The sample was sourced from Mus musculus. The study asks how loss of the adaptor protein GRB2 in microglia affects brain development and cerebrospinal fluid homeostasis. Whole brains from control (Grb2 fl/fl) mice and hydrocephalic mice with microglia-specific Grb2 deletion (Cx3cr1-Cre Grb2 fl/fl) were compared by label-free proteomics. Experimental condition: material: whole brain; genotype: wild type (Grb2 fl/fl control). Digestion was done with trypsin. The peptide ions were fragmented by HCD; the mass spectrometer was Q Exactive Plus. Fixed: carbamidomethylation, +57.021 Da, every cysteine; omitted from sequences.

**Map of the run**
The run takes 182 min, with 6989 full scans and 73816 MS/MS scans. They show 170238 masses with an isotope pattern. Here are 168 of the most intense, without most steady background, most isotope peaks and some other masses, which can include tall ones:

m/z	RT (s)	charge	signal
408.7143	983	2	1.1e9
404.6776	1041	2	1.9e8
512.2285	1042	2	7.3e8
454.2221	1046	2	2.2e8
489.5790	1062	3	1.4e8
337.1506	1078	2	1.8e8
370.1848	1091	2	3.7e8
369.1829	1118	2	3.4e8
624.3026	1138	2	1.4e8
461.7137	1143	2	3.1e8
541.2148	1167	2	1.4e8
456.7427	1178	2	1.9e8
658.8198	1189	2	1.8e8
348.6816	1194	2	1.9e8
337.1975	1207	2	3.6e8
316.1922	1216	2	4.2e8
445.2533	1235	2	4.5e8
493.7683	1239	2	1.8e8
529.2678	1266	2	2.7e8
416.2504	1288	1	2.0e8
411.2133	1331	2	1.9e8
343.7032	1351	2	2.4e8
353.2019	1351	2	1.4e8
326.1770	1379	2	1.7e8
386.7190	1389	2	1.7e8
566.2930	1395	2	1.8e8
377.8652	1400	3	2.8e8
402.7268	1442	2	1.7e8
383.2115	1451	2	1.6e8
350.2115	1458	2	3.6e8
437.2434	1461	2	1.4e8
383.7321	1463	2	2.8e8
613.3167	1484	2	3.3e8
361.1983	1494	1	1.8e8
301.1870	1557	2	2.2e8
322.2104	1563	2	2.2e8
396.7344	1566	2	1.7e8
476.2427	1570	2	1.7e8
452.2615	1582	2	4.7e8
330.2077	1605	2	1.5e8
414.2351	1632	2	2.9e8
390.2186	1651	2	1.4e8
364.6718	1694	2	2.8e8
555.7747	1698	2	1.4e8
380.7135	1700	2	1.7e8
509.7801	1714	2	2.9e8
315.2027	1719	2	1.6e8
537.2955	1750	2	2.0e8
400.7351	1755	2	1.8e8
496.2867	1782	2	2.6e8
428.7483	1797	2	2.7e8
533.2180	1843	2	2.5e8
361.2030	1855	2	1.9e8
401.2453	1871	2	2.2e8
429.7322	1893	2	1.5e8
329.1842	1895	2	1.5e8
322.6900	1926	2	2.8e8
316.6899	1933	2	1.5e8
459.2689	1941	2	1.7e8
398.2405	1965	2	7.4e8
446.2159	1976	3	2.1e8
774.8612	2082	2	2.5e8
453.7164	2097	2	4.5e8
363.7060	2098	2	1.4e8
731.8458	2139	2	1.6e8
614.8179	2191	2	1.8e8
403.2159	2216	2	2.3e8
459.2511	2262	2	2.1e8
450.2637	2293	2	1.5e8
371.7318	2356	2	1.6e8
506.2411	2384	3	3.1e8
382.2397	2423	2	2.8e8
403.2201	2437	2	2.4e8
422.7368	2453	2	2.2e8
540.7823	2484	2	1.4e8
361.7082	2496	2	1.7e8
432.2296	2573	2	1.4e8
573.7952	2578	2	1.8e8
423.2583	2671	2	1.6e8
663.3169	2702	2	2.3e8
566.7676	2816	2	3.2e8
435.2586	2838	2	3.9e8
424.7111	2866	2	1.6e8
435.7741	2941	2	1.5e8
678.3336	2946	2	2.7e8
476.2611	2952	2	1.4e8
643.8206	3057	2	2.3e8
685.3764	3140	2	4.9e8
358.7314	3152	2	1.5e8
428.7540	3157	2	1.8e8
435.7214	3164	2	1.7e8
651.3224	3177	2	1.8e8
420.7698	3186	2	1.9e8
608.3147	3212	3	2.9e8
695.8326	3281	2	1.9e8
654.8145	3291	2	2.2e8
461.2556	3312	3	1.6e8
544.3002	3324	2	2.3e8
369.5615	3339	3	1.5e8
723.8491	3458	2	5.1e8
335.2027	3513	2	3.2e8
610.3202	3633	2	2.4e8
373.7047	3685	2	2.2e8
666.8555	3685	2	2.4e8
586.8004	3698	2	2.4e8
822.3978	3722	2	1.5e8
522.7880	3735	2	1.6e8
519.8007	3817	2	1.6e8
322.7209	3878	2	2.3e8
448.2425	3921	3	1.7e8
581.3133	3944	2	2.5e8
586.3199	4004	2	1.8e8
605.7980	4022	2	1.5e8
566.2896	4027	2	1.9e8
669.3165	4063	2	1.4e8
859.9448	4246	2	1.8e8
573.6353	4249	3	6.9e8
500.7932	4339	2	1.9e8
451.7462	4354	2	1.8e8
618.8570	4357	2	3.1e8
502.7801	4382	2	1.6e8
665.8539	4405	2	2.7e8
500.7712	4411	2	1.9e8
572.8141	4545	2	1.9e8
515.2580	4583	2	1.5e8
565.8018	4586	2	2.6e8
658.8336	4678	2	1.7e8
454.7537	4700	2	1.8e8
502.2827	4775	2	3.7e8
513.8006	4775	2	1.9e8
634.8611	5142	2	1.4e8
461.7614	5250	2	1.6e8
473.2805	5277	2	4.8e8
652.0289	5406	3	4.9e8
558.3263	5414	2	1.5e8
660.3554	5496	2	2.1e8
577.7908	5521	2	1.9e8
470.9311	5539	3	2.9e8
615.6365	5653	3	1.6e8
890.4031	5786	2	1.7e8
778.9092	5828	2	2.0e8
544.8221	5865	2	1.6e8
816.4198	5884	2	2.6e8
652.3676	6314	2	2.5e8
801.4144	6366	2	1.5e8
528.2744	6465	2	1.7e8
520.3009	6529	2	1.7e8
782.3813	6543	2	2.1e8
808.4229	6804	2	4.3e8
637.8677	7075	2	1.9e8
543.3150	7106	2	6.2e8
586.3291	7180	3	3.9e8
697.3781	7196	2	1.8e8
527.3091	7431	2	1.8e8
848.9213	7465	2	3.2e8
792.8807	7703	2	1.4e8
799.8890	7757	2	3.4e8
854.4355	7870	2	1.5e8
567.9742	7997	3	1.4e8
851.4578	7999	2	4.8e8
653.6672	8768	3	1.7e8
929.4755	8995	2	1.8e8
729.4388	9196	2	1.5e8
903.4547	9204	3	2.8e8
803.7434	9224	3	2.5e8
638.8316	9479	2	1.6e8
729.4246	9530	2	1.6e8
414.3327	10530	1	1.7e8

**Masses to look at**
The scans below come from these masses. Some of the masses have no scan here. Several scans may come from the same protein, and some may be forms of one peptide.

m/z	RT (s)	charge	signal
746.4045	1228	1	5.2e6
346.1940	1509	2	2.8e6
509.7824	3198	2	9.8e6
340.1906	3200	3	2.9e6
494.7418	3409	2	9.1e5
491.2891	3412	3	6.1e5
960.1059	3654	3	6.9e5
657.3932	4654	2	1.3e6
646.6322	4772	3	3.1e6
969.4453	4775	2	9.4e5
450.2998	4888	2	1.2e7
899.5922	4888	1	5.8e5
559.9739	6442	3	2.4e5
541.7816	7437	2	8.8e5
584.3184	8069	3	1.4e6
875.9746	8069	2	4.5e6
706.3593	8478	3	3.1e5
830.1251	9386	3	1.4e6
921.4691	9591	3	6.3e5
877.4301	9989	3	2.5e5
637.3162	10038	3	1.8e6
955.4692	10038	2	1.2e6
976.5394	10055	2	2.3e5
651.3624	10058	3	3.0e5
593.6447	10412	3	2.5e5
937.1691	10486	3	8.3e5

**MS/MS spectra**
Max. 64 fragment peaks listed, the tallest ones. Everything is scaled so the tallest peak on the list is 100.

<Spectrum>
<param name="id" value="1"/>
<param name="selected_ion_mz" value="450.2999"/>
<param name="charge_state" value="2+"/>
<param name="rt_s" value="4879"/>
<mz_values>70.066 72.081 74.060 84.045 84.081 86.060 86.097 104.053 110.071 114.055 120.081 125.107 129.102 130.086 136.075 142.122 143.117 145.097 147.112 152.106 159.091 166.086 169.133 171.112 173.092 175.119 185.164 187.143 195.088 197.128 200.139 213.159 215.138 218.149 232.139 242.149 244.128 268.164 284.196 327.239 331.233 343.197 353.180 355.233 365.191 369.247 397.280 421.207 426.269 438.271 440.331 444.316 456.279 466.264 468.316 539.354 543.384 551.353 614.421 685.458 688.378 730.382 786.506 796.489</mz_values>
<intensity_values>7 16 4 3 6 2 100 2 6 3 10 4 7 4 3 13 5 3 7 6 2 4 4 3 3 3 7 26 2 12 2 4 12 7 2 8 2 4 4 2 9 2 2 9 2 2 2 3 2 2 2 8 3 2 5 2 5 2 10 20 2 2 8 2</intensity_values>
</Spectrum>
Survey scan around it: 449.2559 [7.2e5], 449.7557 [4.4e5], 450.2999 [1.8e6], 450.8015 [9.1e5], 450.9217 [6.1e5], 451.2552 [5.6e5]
Fragment assignments: [(72.081, "imm(V)"), (74.060, "imm(T)"), (84.081, "imm(K-NH3)"), (86.097, "imm(L/I)"), (129.102, "y1-H2O"), (130.086, "y1-NH3"), (143.117, "int. AV-CO"), (145.097, "int. TA-CO"), (147.112, "y1"), (171.112, "int. AV"), (173.092, "int. TA"), (185.164, "int. VL-CO"), (187.143, "a2"), (197.128, "b2-H2O"), (200.139, "y2-H2O"), (213.159, "int. VL"), (215.138, "b2"), (218.149, "y2"), (242.149, "int. AAV"), (244.128, "int. TAA"), (268.164, "b3-H2O"), (284.196, "int. AVL"), (331.233, "y3"), (343.197, "int. TAAV"), (355.233, "int. AAVL"), (397.280, "int. AVLL"), (438.271, "b5-H2O"), (444.316, "y4"), (456.279, "b5"), (543.384, "y5"), (551.353, "b6-H2O"), (614.421, "y6"), (685.458, "y7"), (786.506, "y8")]
Interpretation: LTAAVLLAK (very strong, 99%)
Source protein: Glucose 1,6-bisphosphate synthase (Pgm2l1, Q8CAA7)

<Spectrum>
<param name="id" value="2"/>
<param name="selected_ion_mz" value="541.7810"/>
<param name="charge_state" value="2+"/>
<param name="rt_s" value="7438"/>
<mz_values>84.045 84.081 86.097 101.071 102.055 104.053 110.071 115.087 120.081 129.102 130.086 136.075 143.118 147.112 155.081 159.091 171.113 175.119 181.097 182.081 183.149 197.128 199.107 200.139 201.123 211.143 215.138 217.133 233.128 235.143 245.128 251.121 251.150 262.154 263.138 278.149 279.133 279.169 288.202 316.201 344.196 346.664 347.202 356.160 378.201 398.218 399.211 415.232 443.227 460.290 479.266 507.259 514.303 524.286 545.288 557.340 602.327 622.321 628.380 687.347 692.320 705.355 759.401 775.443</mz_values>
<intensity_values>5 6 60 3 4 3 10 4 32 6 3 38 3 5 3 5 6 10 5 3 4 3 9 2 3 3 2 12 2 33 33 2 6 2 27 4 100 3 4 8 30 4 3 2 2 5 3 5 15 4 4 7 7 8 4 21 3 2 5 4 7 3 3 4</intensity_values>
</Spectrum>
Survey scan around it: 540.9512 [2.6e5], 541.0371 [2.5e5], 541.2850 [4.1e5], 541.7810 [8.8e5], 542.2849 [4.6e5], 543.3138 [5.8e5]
Fragment assignments: [(120.081, "imm(F)"), (136.075, "imm(Y)"), (171.113, "int. PT-CO"), (181.097, "int. PT-H2O"), (182.081, "y1"), (197.128, "int. VP"), (199.107, "int. PT"), (235.143, "a2"), (245.128, "b2-H2O"), (263.138, "b2"), (279.133, "y2"), (344.196, "int. PFV"), (378.201, "y3"), (443.227, "b4-H2O"), (507.259, "y4-H2O"), (622.321, "y5"), (687.347, "b6-H2O"), (705.355, "b6")]
Interpretation: YVPTPFVPY (very strong, 98%)
Source protein: Glucose 1,6-bisphosphate synthase (Pgm2l1, Q8CAA7)

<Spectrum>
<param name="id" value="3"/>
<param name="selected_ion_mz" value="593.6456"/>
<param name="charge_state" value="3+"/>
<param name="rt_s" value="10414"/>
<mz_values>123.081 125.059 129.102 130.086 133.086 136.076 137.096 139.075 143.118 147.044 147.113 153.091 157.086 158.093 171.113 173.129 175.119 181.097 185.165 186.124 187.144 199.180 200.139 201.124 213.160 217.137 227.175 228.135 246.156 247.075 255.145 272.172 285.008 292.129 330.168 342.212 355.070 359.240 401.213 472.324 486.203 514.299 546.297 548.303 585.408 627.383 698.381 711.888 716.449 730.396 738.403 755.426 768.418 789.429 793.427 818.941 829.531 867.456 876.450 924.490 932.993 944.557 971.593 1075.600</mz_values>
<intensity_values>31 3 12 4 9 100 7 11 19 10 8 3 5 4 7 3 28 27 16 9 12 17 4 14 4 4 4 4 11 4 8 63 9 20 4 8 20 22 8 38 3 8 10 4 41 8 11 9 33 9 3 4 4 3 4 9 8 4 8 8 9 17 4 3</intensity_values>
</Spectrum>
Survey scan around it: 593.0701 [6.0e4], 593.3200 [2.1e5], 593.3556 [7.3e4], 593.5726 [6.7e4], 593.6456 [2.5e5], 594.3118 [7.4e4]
Fragment assignments: [(158.093, "y1-NH3"), (175.119, "y1"), (246.156, "y2"), (342.212, "y3-NH3"), (359.240, "y3"), (472.324, "y4"), (486.203, "b5-H2O"), (585.408, "y5"), (716.449, "y6"), (829.531, "y7"), (944.557, "y8"), (1075.600, "y9")]
Interpretation: EAAMTSLMDLMLLLAR (very strong, 99%)
Source protein: Tubulin-specific chaperone D (Tbcd, Q8BYA0)

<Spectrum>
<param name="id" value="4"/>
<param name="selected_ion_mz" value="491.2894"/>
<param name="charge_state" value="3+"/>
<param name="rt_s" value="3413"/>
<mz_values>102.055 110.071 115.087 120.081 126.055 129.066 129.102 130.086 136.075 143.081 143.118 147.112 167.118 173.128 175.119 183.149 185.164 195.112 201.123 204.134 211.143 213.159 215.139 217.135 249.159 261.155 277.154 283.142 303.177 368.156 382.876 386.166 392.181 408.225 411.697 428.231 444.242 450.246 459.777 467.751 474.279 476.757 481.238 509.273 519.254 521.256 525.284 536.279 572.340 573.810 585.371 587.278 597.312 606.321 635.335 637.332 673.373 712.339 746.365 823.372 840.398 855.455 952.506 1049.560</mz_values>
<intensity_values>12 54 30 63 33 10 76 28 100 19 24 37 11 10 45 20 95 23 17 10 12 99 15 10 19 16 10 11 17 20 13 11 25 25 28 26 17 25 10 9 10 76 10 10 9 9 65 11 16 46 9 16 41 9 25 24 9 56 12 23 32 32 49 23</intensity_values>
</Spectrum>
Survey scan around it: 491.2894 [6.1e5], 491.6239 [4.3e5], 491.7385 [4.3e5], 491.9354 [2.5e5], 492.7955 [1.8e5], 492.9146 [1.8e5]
Fragment assignments: [(102.055, "imm(E)"), (129.102, "y1-H2O"), (130.086, "y1-NH3"), (147.112, "y1"), (185.164, "a2"), (213.159, "b2"), (382.876, "y11³⁺"), (428.231, "y8²⁺"), (444.242, "y4"), (467.751, "y9-H2O²⁺"), (476.757, "y9²⁺"), (509.273, "int. PPADK"), (525.284, "y10²⁺"), (572.340, "y5"), (573.810, "y11²⁺"), (606.321, "int. PPPADK"), (855.455, "y8"), (952.506, "y9"), (1049.560, "y10")]
Interpretation: VLLPPPPADKPAEK (very strong, 99%)
Source protein: PDZ domain-containing protein 8 (Pdzd8, B9EJ80)

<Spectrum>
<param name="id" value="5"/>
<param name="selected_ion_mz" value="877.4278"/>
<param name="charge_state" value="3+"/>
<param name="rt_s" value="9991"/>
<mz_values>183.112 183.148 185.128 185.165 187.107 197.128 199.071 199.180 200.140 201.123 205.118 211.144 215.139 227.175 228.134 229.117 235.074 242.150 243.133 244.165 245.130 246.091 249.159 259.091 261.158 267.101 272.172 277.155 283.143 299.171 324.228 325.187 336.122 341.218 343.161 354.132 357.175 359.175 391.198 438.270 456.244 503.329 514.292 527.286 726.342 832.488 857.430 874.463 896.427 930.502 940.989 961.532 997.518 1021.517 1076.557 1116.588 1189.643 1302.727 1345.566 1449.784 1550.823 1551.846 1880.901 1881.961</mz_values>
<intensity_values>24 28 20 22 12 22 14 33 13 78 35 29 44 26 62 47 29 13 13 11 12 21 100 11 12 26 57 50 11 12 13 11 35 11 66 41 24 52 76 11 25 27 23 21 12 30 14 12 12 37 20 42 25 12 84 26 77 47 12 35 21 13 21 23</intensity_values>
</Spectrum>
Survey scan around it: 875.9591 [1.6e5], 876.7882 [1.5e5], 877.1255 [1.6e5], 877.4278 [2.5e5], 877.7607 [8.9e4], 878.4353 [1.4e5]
Fragment assignments: [(187.107, "y2-H2O"), (201.123, "a2"), (205.118, "y2"), (229.117, "b2"), (357.175, "b3"), (1345.566, "b11")]
Interpretation: IDQSEFEGFEYINPLLLSAEESV as its M+1 isotope (weak, 50%); another sequence or form (weak, 50%)
Source protein: Protein kinase C zeta type (Prkcz, Q02956), if the peptide is right

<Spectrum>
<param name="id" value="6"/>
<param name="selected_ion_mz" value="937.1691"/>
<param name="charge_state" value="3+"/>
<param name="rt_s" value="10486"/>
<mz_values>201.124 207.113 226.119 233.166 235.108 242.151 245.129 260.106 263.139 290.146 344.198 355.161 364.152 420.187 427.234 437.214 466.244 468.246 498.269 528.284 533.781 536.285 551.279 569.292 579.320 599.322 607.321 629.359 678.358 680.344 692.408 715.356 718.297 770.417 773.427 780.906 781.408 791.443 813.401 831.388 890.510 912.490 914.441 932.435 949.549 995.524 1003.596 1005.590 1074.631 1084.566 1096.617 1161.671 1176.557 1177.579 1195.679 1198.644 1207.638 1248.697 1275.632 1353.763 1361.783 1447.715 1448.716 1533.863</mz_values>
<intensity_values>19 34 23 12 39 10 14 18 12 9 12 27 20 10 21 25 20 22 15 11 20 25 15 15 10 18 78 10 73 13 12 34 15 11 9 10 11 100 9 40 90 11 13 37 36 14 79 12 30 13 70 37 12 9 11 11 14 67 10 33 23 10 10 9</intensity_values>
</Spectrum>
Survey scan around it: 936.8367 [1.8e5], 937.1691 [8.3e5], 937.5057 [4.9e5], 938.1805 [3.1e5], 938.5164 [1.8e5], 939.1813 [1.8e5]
Fragment assignments: [(201.124, "int. VT"), (207.113, "a2"), (226.119, "int. PQ"), (235.108, "b2"), (242.151, "int. AAV"), (245.129, "int. PF"), (290.146, "y2"), (344.198, "int. PFV"), (355.161, "int. EPQ"), (364.152, "b3"), (420.187, "y3-NH3"), (437.214, "y3"), (468.246, "int. PQEL"), (536.285, "y4"), (569.292, "int. PQELT"), (607.321, "y5"), (678.358, "y6"), (718.297, "b6"), (773.427, "y7-H2O"), (791.443, "y7"), (831.388, "b7"), (890.510, "y8"), (932.435, "b8"), (1003.596, "y9"), (1074.631, "y10"), (1161.671, "y11"), (1176.557, "b10"), (1248.697, "y12"), (1275.632, "b11"), (1361.783, "y13"), (1447.715, "b13"), (1448.716, "b13 isotope"), (1533.863, "y15")]
Interpretation: AYEPQELTPFVTAISSALVIAAVFDR as its M+1 isotope (very strong, 99%)
Source protein: Tubulin-specific chaperone D (Tbcd, Q8BYA0)

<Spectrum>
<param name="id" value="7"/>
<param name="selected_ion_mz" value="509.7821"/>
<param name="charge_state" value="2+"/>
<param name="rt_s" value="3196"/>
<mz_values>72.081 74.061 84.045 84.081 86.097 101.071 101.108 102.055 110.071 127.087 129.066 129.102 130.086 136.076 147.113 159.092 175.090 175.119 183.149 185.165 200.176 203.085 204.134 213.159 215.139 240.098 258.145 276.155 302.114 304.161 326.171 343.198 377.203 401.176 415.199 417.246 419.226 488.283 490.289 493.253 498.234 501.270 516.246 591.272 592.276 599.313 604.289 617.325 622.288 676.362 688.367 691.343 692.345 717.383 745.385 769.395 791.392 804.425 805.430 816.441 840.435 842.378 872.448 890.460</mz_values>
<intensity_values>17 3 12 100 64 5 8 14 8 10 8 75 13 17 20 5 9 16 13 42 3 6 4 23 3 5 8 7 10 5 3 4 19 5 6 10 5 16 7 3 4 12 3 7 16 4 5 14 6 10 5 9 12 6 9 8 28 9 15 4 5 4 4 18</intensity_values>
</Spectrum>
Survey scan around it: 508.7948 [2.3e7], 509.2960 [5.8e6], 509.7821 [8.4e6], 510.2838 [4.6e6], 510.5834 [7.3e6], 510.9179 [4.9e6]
Fragment assignments: [(72.081, "imm(V)"), (74.061, "imm(T)"), (84.045, "imm(E-H2O)"), (84.081, "imm(K-NH3)"), (86.097, "imm(L/I)"), (101.108, "a1"), (102.055, "imm(E)"), (129.102, "y1-H2O"), (130.086, "y1-NH3"), (147.113, "y1"), (159.092, "imm(W)"), (200.176, "a2"), (258.145, "y2-H2O"), (276.155, "y2"), (326.171, "b3-NH3"), (343.198, "b3"), (377.203, "y3"), (415.199, "int. DWL"), (490.289, "y4"), (501.270, "precursor-NH3²⁺"), (516.246, "int. DWLT"), (676.362, "y5"), (791.392, "y6"), (872.448, "b7"), (890.460, "y7")]
Interpretation: KVDWLTEK (very strong, 99%)
Source protein: Eukaryotic initiation factor 4A-II (Eif4a2, P10630) (or a close relative)
Looks chimeric with: IGGHGAEYGAEALER/3 at m/z 510.58, with y1 175.119, y2 304.161, y3 417.246, y4 488.283, b6 493.253, y5 617.325, y7 745.385, b9 842.378

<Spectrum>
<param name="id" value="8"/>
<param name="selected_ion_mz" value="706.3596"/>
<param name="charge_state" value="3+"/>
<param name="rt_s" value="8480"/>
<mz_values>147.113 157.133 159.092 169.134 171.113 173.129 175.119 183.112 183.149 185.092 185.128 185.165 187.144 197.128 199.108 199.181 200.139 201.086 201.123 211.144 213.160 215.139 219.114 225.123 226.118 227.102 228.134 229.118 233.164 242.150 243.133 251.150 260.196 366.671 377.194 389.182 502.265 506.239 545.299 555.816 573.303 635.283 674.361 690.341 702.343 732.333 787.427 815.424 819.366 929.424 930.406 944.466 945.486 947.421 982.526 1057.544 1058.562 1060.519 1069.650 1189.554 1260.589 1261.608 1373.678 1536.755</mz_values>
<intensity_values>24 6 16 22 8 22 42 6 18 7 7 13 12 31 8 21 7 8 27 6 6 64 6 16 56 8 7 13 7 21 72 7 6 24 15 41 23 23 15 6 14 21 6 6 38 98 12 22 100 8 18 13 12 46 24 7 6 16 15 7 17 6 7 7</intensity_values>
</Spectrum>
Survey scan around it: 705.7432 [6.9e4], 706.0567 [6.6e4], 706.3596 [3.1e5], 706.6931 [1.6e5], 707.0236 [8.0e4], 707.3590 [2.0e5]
Fragment assignments: [(157.133, "int. LA-CO"), (175.119, "y1"), (183.149, "int. IP-CO"), (185.092, "int. SP"), (185.128, "int. LA"), (199.108, "int. PE-CO"), (201.086, "int. AE"), (211.144, "int. IP"), (215.139, "a2"), (225.123, "b2-H2O"), (226.118, "int. PQ"), (227.102, "int. PE"), (242.150, "int. LQ"), (243.133, "b2"), (366.671, "y6²⁺"), (377.194, "y3"), (389.182, "int. PQY"), (502.265, "int. IPQY"), (506.239, "y4"), (573.303, "int. PQYLA"), (635.283, "y5"), (702.343, "int. PQYLAE"), (732.333, "y6"), (819.366, "y7"), (929.424, "y8-H2O"), (930.406, "y8-NH3"), (947.421, "y8"), (1057.544, "b9"), (1060.519, "y9"), (1189.554, "y10"), (1260.589, "y11"), (1373.678, "y12"), (1536.755, "y13")]
Interpretation: ELIPQYLAELQSPEEMAR (very strong, 99%)
Source protein: Tubulin-specific chaperone D (Tbcd, Q8BYA0)

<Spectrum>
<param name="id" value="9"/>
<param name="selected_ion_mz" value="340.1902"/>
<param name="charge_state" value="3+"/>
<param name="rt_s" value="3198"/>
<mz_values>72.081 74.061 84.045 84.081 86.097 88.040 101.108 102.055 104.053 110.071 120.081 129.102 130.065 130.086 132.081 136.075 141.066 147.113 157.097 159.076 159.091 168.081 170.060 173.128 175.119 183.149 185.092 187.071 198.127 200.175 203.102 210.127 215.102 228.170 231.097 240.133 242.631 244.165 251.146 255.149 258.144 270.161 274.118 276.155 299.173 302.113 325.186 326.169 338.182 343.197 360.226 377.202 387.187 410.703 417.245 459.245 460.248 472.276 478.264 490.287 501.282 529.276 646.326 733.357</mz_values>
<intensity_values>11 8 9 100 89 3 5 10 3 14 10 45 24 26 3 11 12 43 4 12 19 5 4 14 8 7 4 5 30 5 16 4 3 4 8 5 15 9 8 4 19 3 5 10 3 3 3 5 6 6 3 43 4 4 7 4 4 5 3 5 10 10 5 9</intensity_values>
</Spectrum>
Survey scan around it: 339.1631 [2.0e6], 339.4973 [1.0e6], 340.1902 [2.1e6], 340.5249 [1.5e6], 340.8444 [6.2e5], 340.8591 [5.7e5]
The same neutral mass as scan 7, in a different charge state and at about the same time. Recurring here: that scan's b3, y1, y2, y3 and y4.
Fragment assignments: [(72.081, "imm(V)"), (74.061, "y1²⁺"), (84.045, "imm(E-H2O)"), (84.081, "imm(K-NH3)"), (86.097, "imm(L/I)"), (88.040, "imm(D)"), (101.108, "a1"), (102.055, "imm(E)"), (129.102, "y1-H2O"), (130.086, "y1-NH3"), (147.113, "y1"), (159.091, "imm(W)"), (200.175, "a2"), (228.170, "b2"), (258.144, "y2-H2O"), (276.155, "y2"), (325.186, "b3-H2O"), (326.169, "b3-NH3"), (343.197, "b3"), (377.202, "y3"), (472.276, "y4-H2O"), (490.287, "y4"), (501.282, "a4"), (529.276, "b4")]
Interpretation: KVDWLTEK (very strong, 99%)
Source protein: Eukaryotic initiation factor 4A-II (Eif4a2, P10630) (or a close relative)

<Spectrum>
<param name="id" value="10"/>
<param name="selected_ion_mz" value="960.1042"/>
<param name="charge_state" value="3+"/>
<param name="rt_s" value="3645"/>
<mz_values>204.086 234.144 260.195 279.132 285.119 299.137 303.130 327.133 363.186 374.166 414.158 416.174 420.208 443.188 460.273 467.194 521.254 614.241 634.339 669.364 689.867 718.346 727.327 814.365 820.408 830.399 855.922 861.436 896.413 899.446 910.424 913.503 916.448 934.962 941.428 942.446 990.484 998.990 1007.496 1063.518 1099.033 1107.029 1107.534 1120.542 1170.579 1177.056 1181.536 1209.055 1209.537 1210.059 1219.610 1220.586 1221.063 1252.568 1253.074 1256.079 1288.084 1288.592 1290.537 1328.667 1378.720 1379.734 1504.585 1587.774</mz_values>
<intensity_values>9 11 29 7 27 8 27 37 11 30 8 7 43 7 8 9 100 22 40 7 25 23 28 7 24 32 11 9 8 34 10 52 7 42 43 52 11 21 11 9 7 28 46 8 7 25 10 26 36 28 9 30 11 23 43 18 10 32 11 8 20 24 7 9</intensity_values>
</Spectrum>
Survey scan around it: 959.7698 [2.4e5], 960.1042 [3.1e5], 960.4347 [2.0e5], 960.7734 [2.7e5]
Fragment assignments: none made
Interpretation: none found

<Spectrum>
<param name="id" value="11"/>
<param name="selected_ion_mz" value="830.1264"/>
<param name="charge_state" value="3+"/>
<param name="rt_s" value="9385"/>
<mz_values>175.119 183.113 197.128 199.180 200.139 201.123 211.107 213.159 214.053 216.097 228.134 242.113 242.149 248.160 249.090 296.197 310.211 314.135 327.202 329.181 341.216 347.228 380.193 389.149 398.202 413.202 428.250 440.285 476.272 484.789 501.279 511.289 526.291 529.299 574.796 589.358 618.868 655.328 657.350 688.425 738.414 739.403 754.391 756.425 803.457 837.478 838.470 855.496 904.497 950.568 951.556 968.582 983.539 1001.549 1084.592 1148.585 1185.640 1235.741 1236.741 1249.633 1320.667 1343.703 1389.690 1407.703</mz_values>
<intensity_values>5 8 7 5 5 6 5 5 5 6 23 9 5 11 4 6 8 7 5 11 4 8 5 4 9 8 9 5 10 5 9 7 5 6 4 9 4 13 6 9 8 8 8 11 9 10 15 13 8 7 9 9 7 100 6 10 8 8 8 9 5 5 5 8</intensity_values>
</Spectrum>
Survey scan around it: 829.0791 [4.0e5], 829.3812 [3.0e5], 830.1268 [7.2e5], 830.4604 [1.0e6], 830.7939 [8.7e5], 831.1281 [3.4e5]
Fragment assignments: [(183.113, "int. SI-H2O"), (200.139, "a2"), (201.123, "int. SI"), (211.107, "b2-NH3"), (213.159, "int. VL"), (216.097, "int. NT"), (228.134, "b2"), (242.149, "int. IQ"), (248.160, "y2"), (249.090, "int. TM[+15.9949]"), (314.135, "int. PTD"), (327.202, "int. QVV"), (329.181, "b3"), (341.216, "int. IQV"), (347.228, "y3"), (398.202, "b4-H2O"), (413.202, "int. PTDV"), (428.250, "int. SIQV"), (440.285, "int. IQVV"), (476.272, "y4"), (501.279, "y9²⁺"), (511.289, "b5-H2O"), (526.291, "int. PTDVL"), (529.299, "b5"), (574.796, "y10²⁺"), (589.358, "y5"), (655.328, "int. PTDVLE"), (657.350, "b6"), (688.425, "y6"), (738.414, "b7-H2O"), (739.403, "b7-NH3"), (756.425, "b7"), (803.457, "y7"), (837.478, "b8-H2O"), (838.470, "b8-NH3"), (855.496, "b8"), (904.497, "y8"), (950.568, "b9-H2O"), (951.556, "b9-NH3"), (968.582, "b9"), (983.539, "y9-H2O"), (1001.549, "y9"), (1084.592, "y10-CH4SO"), (1148.585, "y10"), (1185.640, "y11-CH4SO"), (1249.633, "y11"), (1320.667, "y12"), (1343.703, "y13-CH4SO"), (1389.690, "y13-H2O"), (1407.703, "y13")]
Interpretation: LNTSIQVVLLSATM[+15.9949]PTDVLEVTK (very strong, 99%)
Source protein: Eukaryotic initiation factor 4A-II (Eif4a2, P10630)

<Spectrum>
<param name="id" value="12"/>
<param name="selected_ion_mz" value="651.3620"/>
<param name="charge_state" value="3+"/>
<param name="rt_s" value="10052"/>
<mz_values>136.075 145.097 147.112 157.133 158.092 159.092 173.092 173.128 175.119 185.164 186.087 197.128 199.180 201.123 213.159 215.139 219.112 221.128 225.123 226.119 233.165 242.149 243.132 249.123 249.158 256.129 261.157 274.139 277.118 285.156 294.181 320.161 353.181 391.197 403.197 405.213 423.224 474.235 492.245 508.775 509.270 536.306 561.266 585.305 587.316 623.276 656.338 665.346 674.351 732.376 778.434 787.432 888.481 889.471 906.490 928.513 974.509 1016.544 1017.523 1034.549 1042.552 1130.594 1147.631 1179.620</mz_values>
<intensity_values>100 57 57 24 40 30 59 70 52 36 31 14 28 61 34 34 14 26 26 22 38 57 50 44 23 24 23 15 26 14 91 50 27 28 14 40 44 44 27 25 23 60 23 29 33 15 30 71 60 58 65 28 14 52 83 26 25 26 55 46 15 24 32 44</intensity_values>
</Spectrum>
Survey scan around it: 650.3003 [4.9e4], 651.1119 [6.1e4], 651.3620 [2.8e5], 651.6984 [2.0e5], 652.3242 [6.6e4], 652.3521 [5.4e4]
Fragment assignments: [(145.097, "a2"), (147.112, "y1"), (173.092, "b2"), (173.128, "int. IS-CO"), (201.123, "int. IS"), (215.139, "int. LE-CO"), (219.112, "int. FA"), (221.128, "int. TF-CO"), (225.123, "int. LE-H2O"), (242.149, "int. LQ"), (243.132, "int. LE"), (249.123, "int. TF"), (256.129, "b3-H2O"), (274.139, "b3"), (277.118, "int. EF"), (294.181, "y2"), (320.161, "int. ATF"), (391.197, "int. ATFA"), (403.197, "b4-H2O"), (405.213, "y3-H2O"), (423.224, "y3"), (474.235, "b5-H2O"), (492.245, "b5"), (508.775, "y8-H2O²⁺"), (509.270, "y8-NH3²⁺"), (536.306, "y4"), (587.316, "b6-H2O"), (665.346, "y5"), (674.351, "b7-H2O"), (778.434, "y6"), (787.432, "b8-H2O"), (888.481, "y7-H2O"), (889.471, "y7-NH3"), (906.490, "y7"), (1016.544, "y8-H2O"), (1017.523, "y8-NH3"), (1034.549, "y8"), (1147.631, "y9")]
Interpretation: TATFAISILQQLEIEFK (very strong, 99%)
Source protein: Eukaryotic initiation factor 4A-II (Eif4a2, P10630)

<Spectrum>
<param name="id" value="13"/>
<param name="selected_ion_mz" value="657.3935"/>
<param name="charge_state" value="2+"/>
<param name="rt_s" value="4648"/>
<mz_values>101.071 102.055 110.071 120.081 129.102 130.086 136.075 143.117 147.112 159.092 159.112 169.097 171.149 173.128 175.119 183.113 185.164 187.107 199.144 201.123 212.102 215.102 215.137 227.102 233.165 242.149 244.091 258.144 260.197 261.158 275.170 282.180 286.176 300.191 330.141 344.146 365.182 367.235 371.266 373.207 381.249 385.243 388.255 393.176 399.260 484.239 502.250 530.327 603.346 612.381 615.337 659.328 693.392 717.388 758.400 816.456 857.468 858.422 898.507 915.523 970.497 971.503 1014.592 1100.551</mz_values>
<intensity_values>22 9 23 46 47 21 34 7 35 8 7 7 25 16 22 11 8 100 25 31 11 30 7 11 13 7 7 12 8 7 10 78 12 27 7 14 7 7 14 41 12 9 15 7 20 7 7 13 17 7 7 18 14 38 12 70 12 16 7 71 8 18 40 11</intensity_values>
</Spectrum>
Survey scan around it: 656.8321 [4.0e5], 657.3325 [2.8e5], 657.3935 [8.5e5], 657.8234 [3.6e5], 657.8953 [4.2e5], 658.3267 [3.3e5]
Fragment assignments: [(101.071, "imm(Q)"), (129.102, "y1-H2O"), (130.086, "y1-NH3"), (147.112, "y1"), (159.112, "int. SV-CO"), (169.097, "int. SV-H2O"), (171.149, "int. VV-CO"), (173.128, "a2"), (183.113, "b2-H2O"), (187.107, "int. SV"), (199.144, "int. VV"), (201.123, "b2"), (242.149, "int. QL"), (258.144, "y2-NH3"), (275.170, "y2"), (282.180, "b3-H2O"), (286.176, "int. SVV"), (300.191, "b3"), (330.141, "int. NSQ"), (371.266, "a4"), (381.249, "b4-H2O"), (385.243, "int. SVVV"), (388.255, "y3"), (399.260, "b4"), (603.346, "y5"), (717.388, "y6"), (816.456, "y7"), (915.523, "y8"), (1014.592, "y9")]
Interpretation: LSVVVVNSQLQK (very strong, 99%)
Source protein: Acyl-coenzyme A thioesterase THEM4 (Them4, Q3UUI3)

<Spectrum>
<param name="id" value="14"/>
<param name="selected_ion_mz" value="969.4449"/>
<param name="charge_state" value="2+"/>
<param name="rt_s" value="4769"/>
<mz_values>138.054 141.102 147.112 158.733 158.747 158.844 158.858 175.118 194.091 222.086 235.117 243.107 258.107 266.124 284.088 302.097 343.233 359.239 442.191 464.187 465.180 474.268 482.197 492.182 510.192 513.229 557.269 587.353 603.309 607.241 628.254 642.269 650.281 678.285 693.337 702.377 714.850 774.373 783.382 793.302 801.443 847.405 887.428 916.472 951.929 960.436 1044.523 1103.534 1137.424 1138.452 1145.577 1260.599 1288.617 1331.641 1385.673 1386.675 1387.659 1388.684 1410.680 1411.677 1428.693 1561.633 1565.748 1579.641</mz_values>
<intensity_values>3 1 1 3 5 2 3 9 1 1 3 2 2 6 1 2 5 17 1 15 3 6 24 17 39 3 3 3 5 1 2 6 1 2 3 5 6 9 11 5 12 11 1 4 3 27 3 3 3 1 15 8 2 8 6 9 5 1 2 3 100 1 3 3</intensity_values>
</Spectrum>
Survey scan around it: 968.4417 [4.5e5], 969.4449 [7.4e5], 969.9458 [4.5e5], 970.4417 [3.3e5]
Fragment assignments: [(175.118, "y1"), (235.117, "int. HP"), (266.124, "int. GAH"), (284.088, "b3-H2O"), (302.097, "b3"), (359.239, "y3"), (474.268, "y4"), (482.197, "a5"), (492.182, "b5-H2O"), (510.192, "b5"), (513.229, "int. PADTQ"), (603.309, "y5"), (607.241, "b6"), (628.254, "int. PADTQD"), (678.285, "b7"), (702.377, "y6"), (714.850, "y13²⁺"), (774.373, "y14-H2O²⁺"), (783.382, "y14²⁺"), (793.302, "b8"), (801.443, "y7"), (847.405, "y16²⁺"), (916.472, "y8"), (960.436, "precursor-H2O²⁺"), (1044.523, "y9"), (1145.577, "y10"), (1260.599, "y11"), (1331.641, "y12"), (1410.680, "y13-H2O"), (1411.677, "y13-NH3"), (1428.693, "y13"), (1561.633, "b15-H2O"), (1565.748, "y14"), (1579.641, "b15")]
Interpretation: EDGAHPADTQDVVEDALR (very strong, 99%)
Source protein: Thioredoxin-related transmembrane protein 4 (Tmx4, Q8C0L0)

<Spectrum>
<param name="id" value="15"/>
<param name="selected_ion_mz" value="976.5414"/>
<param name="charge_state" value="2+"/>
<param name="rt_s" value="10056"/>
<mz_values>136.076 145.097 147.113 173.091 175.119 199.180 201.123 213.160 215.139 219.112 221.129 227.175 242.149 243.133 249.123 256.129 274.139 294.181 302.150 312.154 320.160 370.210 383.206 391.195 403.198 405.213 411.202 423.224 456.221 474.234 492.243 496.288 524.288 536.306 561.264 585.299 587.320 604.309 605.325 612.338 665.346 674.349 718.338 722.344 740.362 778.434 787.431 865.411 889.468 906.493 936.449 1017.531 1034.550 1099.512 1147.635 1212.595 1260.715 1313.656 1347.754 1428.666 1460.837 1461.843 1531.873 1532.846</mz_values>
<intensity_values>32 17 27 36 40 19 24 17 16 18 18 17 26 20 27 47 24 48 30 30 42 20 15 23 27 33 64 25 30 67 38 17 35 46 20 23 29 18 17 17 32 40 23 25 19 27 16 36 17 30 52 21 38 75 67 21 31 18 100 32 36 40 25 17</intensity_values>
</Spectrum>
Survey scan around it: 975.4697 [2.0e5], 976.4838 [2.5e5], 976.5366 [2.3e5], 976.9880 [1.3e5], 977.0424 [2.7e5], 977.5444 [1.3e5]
The same neutral mass as scan 12, in a different charge state and at about the same time. Shared peaks include scan 12's y2, y3, y4, y5, y6, y7, y8 and y9.
Fragment assignments: [(145.097, "a2"), (147.113, "y1"), (173.091, "b2"), (199.180, "int. IL-CO"), (201.123, "int. IS"), (215.139, "int. LE-CO"), (219.112, "int. FA"), (221.129, "int. TF-CO"), (227.175, "int. IL"), (242.149, "int. LQ"), (243.133, "int. LE"), (249.123, "int. TF"), (256.129, "b3-H2O"), (274.139, "b3"), (294.181, "y2"), (302.150, "int. ATF-H2O"), (320.160, "int. ATF"), (370.210, "int. LQQ"), (391.195, "int. ATFA"), (403.198, "b4-H2O"), (405.213, "y3-H2O"), (423.224, "y3"), (474.234, "b5-H2O"), (492.243, "b5"), (536.306, "y4"), (587.320, "b6-H2O"), (605.325, "b6"), (665.346, "y5"), (674.349, "b7-H2O"), (778.434, "y6"), (787.431, "b8-H2O"), (889.468, "y7-NH3"), (906.493, "y7"), (1017.531, "y8-NH3"), (1034.550, "y8"), (1147.635, "y9"), (1260.715, "y10"), (1347.754, "y11"), (1460.837, "y12"), (1461.843, "y12 isotope"), (1531.873, "y13")]
Interpretation: TATFAISILQQLEIEFK (very strong, 99%)
Source protein: Eukaryotic initiation factor 4A-II (Eif4a2, P10630)

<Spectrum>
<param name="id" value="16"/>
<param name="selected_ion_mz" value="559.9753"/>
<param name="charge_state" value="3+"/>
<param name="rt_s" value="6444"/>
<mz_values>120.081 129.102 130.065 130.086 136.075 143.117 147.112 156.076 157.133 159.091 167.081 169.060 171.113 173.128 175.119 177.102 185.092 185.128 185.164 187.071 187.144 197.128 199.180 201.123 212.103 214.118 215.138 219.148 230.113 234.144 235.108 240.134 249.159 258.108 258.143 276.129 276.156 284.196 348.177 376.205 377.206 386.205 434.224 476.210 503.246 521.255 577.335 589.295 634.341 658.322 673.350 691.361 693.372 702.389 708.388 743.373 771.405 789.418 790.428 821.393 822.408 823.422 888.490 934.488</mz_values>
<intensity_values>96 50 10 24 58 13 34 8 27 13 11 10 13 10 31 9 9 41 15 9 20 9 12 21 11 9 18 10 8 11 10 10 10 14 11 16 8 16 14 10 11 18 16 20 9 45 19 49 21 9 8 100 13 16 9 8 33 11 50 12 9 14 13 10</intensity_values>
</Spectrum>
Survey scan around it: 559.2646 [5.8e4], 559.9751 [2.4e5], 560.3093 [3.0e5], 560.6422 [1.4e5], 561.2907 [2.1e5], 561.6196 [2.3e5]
Fragment assignments: [(129.102, "y1-H2O"), (130.086, "y1-NH3"), (136.075, "imm(Y)"), (143.117, "int. GL-CO"), (147.112, "y1"), (171.113, "int. GL"), (173.128, "int. IS-CO"), (201.123, "int. IS"), (258.143, "y2-H2O"), (276.156, "y2"), (284.196, "a3"), (377.206, "y3"), (434.224, "y4"), (476.210, "int. PTYN"), (503.246, "y5-H2O"), (521.255, "y5"), (589.295, "b5"), (634.341, "y6"), (673.350, "y7-H2O"), (691.361, "y7"), (702.389, "b6"), (771.405, "b7-H2O"), (789.418, "b7"), (790.428, "y8"), (888.490, "b8")]
Interpretation: IPTYNISVVGLSGTEK (strong, 95%)
Source protein: Rho GTPase-activating protein 35 (Arhgap35, Q91YM2)

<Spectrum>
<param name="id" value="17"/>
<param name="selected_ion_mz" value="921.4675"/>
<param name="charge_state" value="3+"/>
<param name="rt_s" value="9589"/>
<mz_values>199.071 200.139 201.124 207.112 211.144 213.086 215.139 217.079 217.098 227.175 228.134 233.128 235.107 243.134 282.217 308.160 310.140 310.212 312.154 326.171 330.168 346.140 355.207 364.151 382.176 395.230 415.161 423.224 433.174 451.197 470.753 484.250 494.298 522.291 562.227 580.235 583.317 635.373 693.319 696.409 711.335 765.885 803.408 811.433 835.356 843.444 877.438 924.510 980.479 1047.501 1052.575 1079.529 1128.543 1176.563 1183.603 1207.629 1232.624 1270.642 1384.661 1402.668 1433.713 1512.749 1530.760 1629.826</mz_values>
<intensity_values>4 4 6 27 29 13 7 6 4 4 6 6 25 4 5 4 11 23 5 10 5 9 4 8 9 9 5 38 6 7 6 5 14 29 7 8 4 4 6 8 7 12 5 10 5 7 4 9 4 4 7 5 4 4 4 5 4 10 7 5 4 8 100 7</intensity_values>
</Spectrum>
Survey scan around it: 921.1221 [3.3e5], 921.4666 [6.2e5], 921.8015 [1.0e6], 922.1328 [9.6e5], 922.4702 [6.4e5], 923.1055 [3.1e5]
Fragment assignments: [(207.112, "a2"), (211.144, "int. LP"), (213.086, "int. PD"), (215.139, "int. EL-CO"), (217.098, "b2-H2O"), (235.107, "b2"), (243.134, "int. EL"), (310.140, "int. PDP"), (310.212, "int. PLV"), (312.154, "int. SEL-H2O"), (326.171, "int. LPD"), (330.168, "int. SEL"), (346.140, "int. FSE-H2O"), (355.207, "y3"), (364.151, "int. FSE"), (382.176, "b3"), (423.224, "int. LPDP"), (451.197, "b4-H2O"), (484.250, "y4"), (522.291, "int. PDPLV"), (580.235, "b5-H2O"), (583.317, "y5"), (693.319, "b6-H2O"), (696.409, "y6"), (711.335, "b6"), (765.885, "y13²⁺"), (811.433, "y7"), (924.510, "y8"), (1052.575, "y9"), (1183.603, "y10"), (1232.624, "b11"), (1270.642, "y11"), (1433.713, "y12"), (1512.749, "y13-H2O"), (1530.760, "y13"), (1629.826, "y14")]
Interpretation: SFFSELPDPLVPYSMQIDLVEAHK (very strong, 99%)
Source protein: Rho GTPase-activating protein 35 (Arhgap35, Q91YM2)

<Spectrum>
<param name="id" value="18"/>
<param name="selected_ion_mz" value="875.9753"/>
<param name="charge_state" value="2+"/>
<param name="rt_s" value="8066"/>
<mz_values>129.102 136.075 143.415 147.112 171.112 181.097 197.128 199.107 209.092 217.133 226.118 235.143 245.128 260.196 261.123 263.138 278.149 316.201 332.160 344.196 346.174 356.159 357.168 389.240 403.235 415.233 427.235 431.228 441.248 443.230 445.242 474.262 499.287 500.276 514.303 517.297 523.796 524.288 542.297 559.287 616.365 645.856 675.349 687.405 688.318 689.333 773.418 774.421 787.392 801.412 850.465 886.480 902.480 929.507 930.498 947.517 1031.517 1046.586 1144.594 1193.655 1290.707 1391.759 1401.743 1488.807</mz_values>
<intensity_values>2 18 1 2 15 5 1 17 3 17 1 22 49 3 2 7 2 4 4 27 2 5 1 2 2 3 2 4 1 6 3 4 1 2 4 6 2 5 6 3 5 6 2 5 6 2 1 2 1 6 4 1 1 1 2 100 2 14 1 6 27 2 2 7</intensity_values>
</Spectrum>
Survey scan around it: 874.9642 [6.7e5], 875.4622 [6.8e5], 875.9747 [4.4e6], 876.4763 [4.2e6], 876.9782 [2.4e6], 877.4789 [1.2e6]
Compared with scan 2, the neutral mass is about 668.39 Da heavier. Recurring here: that scan's b2. Moved by the same mass: scan 2's y1 to 850.465 (y7 here), y2 to 947.517 (y8 here), y3 to 1046.586 (y9 here), y5 to 1290.707 (y11 here).
Fragment assignments: [(129.102, "y1-H2O"), (136.075, "imm(Y)"), (147.112, "y1"), (171.112, "int. AV"), (181.097, "int. PT-H2O"), (197.128, "int. VP"), (199.107, "int. PT"), (235.143, "a2"), (245.128, "b2-H2O"), (260.196, "y2"), (261.123, "int. PY"), (263.138, "b2"), (332.160, "int. PYA"), (344.196, "int. PFV"), (346.174, "int. TPF"), (389.240, "y3"), (431.228, "int. VPYA"), (441.248, "int. PFVP"), (443.230, "b4-H2O"), (445.242, "int. TPFV"), (474.262, "y8²⁺"), (499.287, "y4-H2O"), (517.297, "y4"), (523.796, "y9²⁺"), (542.297, "int. PTPFV"), (559.287, "int. PYAVQ"), (616.365, "y5"), (645.856, "y11²⁺"), (675.349, "int. PFVPYA"), (687.405, "y6"), (850.465, "y7"), (929.507, "y8-H2O"), (930.498, "y8-NH3"), (947.517, "y8"), (1046.586, "y9"), (1193.655, "y10"), (1290.707, "y11"), (1391.759, "y12"), (1488.807, "y13")]
Interpretation: YVPTPFVPYAVQELK (very strong, 99%)
Source protein: Glucose 1,6-bisphosphate synthase (Pgm2l1, Q8CAA7)

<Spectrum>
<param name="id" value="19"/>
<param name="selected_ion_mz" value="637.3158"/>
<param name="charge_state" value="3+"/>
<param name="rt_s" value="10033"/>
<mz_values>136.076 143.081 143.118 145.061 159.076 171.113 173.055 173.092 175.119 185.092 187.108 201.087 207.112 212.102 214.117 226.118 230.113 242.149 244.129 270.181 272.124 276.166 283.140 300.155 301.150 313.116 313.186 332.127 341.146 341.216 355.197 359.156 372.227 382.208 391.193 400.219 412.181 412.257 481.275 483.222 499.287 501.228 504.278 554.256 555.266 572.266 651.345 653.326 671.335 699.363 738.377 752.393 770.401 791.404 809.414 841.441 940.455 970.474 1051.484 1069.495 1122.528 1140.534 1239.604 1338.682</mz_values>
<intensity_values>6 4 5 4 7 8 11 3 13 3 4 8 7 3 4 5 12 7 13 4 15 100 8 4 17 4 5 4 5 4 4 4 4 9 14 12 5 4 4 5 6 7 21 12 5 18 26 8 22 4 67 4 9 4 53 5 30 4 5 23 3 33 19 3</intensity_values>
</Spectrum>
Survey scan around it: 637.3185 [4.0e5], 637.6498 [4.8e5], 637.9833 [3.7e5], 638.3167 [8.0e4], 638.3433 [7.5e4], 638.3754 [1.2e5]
Fragment assignments: [(143.081, "int. AA"), (143.118, "int. AV-CO"), (145.061, "a2"), (159.076, "int. SA"), (171.113, "int. AV"), (173.055, "b2"), (173.092, "int. AE-CO"), (175.119, "y1"), (187.108, "int. VS"), (201.087, "int. AE"), (212.102, "int. SAA-H2O"), (214.117, "int. AAA"), (230.113, "int. SAA"), (242.149, "int. AAV"), (244.129, "a3"), (270.181, "int. AVV"), (272.124, "b3"), (276.166, "y2"), (300.155, "int. VAE"), (301.150, "int. SAAA"), (313.186, "int. AAAV"), (332.127, "int. AEM"), (341.146, "b4-H2O"), (341.216, "int. AAVV"), (359.156, "b4"), (391.193, "y3"), (412.181, "b5-H2O"), (483.222, "b6-H2O"), (501.228, "b6"), (504.278, "y4"), (554.256, "b7-H2O"), (572.266, "b7"), (651.345, "y5"), (653.326, "b8-H2O"), (671.335, "b8"), (738.377, "y6"), (752.393, "b9-H2O"), (770.401, "b9"), (791.404, "y7-H2O"), (809.414, "y7"), (841.441, "b10"), (940.455, "y8"), (970.474, "b11"), (1051.484, "y9-H2O"), (1069.495, "y9"), (1122.528, "y10-H2O"), (1140.534, "y10"), (1239.604, "y11"), (1338.682, "y12")]
Interpretation: DGVSAAAVVAEMASFLDTR (very strong, 99%)
Source protein: Glucose 1,6-bisphosphate synthase (Pgm2l1, Q8CAA7)

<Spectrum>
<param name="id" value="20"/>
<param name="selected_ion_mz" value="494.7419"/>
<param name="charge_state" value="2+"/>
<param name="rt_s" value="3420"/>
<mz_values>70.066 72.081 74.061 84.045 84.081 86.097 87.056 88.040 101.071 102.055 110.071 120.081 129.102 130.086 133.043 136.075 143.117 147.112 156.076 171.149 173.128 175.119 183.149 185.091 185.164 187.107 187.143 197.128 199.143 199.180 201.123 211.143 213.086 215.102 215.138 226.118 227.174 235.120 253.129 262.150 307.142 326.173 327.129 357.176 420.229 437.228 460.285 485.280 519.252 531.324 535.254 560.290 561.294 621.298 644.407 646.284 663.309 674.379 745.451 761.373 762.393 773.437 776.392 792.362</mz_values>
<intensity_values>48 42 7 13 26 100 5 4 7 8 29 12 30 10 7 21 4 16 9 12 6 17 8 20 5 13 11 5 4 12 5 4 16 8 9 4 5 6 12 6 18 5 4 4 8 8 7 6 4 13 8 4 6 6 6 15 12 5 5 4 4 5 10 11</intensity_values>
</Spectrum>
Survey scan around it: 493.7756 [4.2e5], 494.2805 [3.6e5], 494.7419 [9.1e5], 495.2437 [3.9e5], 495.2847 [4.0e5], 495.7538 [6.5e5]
Fragment assignments: [(70.066, "imm(P)"), (84.045, "imm(Q-NH3)"), (84.081, "imm(K-NH3)"), (86.097, "imm(L/I)"), (88.040, "a1"), (101.071, "imm(Q)"), (129.102, "y1-H2O"), (130.086, "y1-NH3"), (133.043, "imm(C(cam))"), (147.112, "y1"), (185.091, "a2"), (213.086, "b2"), (307.142, "y2"), (326.173, "b3"), (357.176, "int. LQD"), (420.229, "y3"), (437.228, "y7²⁺"), (535.254, "y4"), (646.284, "y5-NH3"), (663.309, "y5"), (776.392, "y6")]
Interpretation: DPLQDICK (very strong, 99%)
Source protein: Glucose 1,6-bisphosphate synthase (Pgm2l1, Q8CAA7)

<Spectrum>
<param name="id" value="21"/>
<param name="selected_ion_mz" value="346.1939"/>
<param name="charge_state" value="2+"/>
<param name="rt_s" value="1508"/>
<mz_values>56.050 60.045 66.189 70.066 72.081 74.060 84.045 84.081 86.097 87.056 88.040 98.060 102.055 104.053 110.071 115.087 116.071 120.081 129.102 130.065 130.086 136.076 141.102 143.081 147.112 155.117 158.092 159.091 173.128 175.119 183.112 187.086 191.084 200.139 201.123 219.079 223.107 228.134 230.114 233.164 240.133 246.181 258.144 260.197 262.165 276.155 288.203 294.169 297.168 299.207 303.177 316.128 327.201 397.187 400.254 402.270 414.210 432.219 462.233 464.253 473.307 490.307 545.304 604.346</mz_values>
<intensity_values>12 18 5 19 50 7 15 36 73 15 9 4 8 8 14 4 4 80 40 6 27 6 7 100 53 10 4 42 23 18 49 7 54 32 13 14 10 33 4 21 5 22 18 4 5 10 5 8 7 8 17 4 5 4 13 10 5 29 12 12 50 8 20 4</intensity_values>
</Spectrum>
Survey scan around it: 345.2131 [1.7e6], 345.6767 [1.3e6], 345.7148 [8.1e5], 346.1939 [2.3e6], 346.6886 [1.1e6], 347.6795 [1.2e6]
Fragment assignments: [(60.045, "a1"), (72.081, "imm(V)"), (84.081, "imm(K-NH3)"), (104.053, "imm(M)"), (129.102, "y1-H2O"), (130.086, "y1-NH3"), (147.112, "y1"), (191.084, "a2"), (219.079, "b2"), (228.134, "int. AGV"), (246.181, "y2"), (327.201, "int. AGVV"), (402.270, "y4"), (473.307, "y5"), (604.346, "y6")]
Interpretation: SMAGVVK (very strong, 99%)
Source protein: Charged multivesicular body protein 1B2 (Chmp1b2, Q9CQD4) (or a close relative)

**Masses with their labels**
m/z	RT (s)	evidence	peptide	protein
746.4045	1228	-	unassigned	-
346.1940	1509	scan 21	SMAGVVK	Chmp1b2 (or a close relative)
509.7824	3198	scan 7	KVDWLTEK	Eif4a2 (or a close relative)
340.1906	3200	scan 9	KVDWLTEK	Eif4a2 (or a close relative)
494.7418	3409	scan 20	DPLQDICK	Pgm2l1
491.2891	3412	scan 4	VLLPPPPADKPAEK	Pdzd8
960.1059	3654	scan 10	unassigned	-
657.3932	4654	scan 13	LSVVVVNSQLQK	Them4
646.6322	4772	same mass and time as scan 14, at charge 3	EDGAHPADTQDVVEDALR	Tmx4
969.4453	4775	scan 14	EDGAHPADTQDVVEDALR	Tmx4
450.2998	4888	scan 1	LTAAVLLAK	Pgm2l1
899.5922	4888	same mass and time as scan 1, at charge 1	LTAAVLLAK	Pgm2l1
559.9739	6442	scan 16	IPTYNISVVGLSGTEK	Arhgap35
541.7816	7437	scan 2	YVPTPFVPY	Pgm2l1
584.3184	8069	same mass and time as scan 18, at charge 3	YVPTPFVPYAVQELK	Pgm2l1
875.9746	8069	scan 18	YVPTPFVPYAVQELK	Pgm2l1
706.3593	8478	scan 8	ELIPQYLAELQSPEEMAR	Tbcd
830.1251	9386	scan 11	LNTSIQVVLLSATM[+15.9949]PTDVLEVTK	Eif4a2
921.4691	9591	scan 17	SFFSELPDPLVPYSMQIDLVEAHK	Arhgap35
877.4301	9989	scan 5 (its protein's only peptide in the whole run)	IDQSEFEGFEYINPLLLSAEESV as its M+1 isotope (uncertain)	Prkcz, if the peptide is right (rests on one peptide)
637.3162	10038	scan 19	DGVSAAAVVAEMASFLDTR	Pgm2l1
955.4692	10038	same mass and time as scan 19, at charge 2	DGVSAAAVVAEMASFLDTR	Pgm2l1
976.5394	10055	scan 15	TATFAISILQQLEIEFK	Eif4a2
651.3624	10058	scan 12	TATFAISILQQLEIEFK	Eif4a2
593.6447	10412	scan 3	EAAMTSLMDLMLLLAR	Tbcd
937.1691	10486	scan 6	AYEPQELTPFVTAISSALVIAAVFDR as its M+1 isotope	Tbcd

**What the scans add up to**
- Scans 1, 2, 18, 19 and 20: 5 peptides of Glucose 1,6-bisphosphate synthase (Pgm2l1, Q8CAA7). These scans cover residues 133-141, 151-165, 230-237 and 448-466 of its 621 residues.
- Scans 3, 6 and 8: 3 peptides of Tubulin-specific chaperone D (Tbcd, Q8BYA0). These scans cover residues 479-504, 757-774 and 876-891 of its 1196 residues.
- Scans 7, 9, 11, 12 and 15: 3 peptides of Eukaryotic initiation factor 4A-II (Eif4a2, P10630). These scans cover residues 84-100, 204-226 and 285-292 of its 407 residues. 1 of the peptides could also come from a close relative.
- Scans 16 and 17: 2 peptides of Rho GTPase-activating protein 35 (Arhgap35, Q91YM2). These scans cover residues 11-26 and 1323-1346 of its 1499 residues.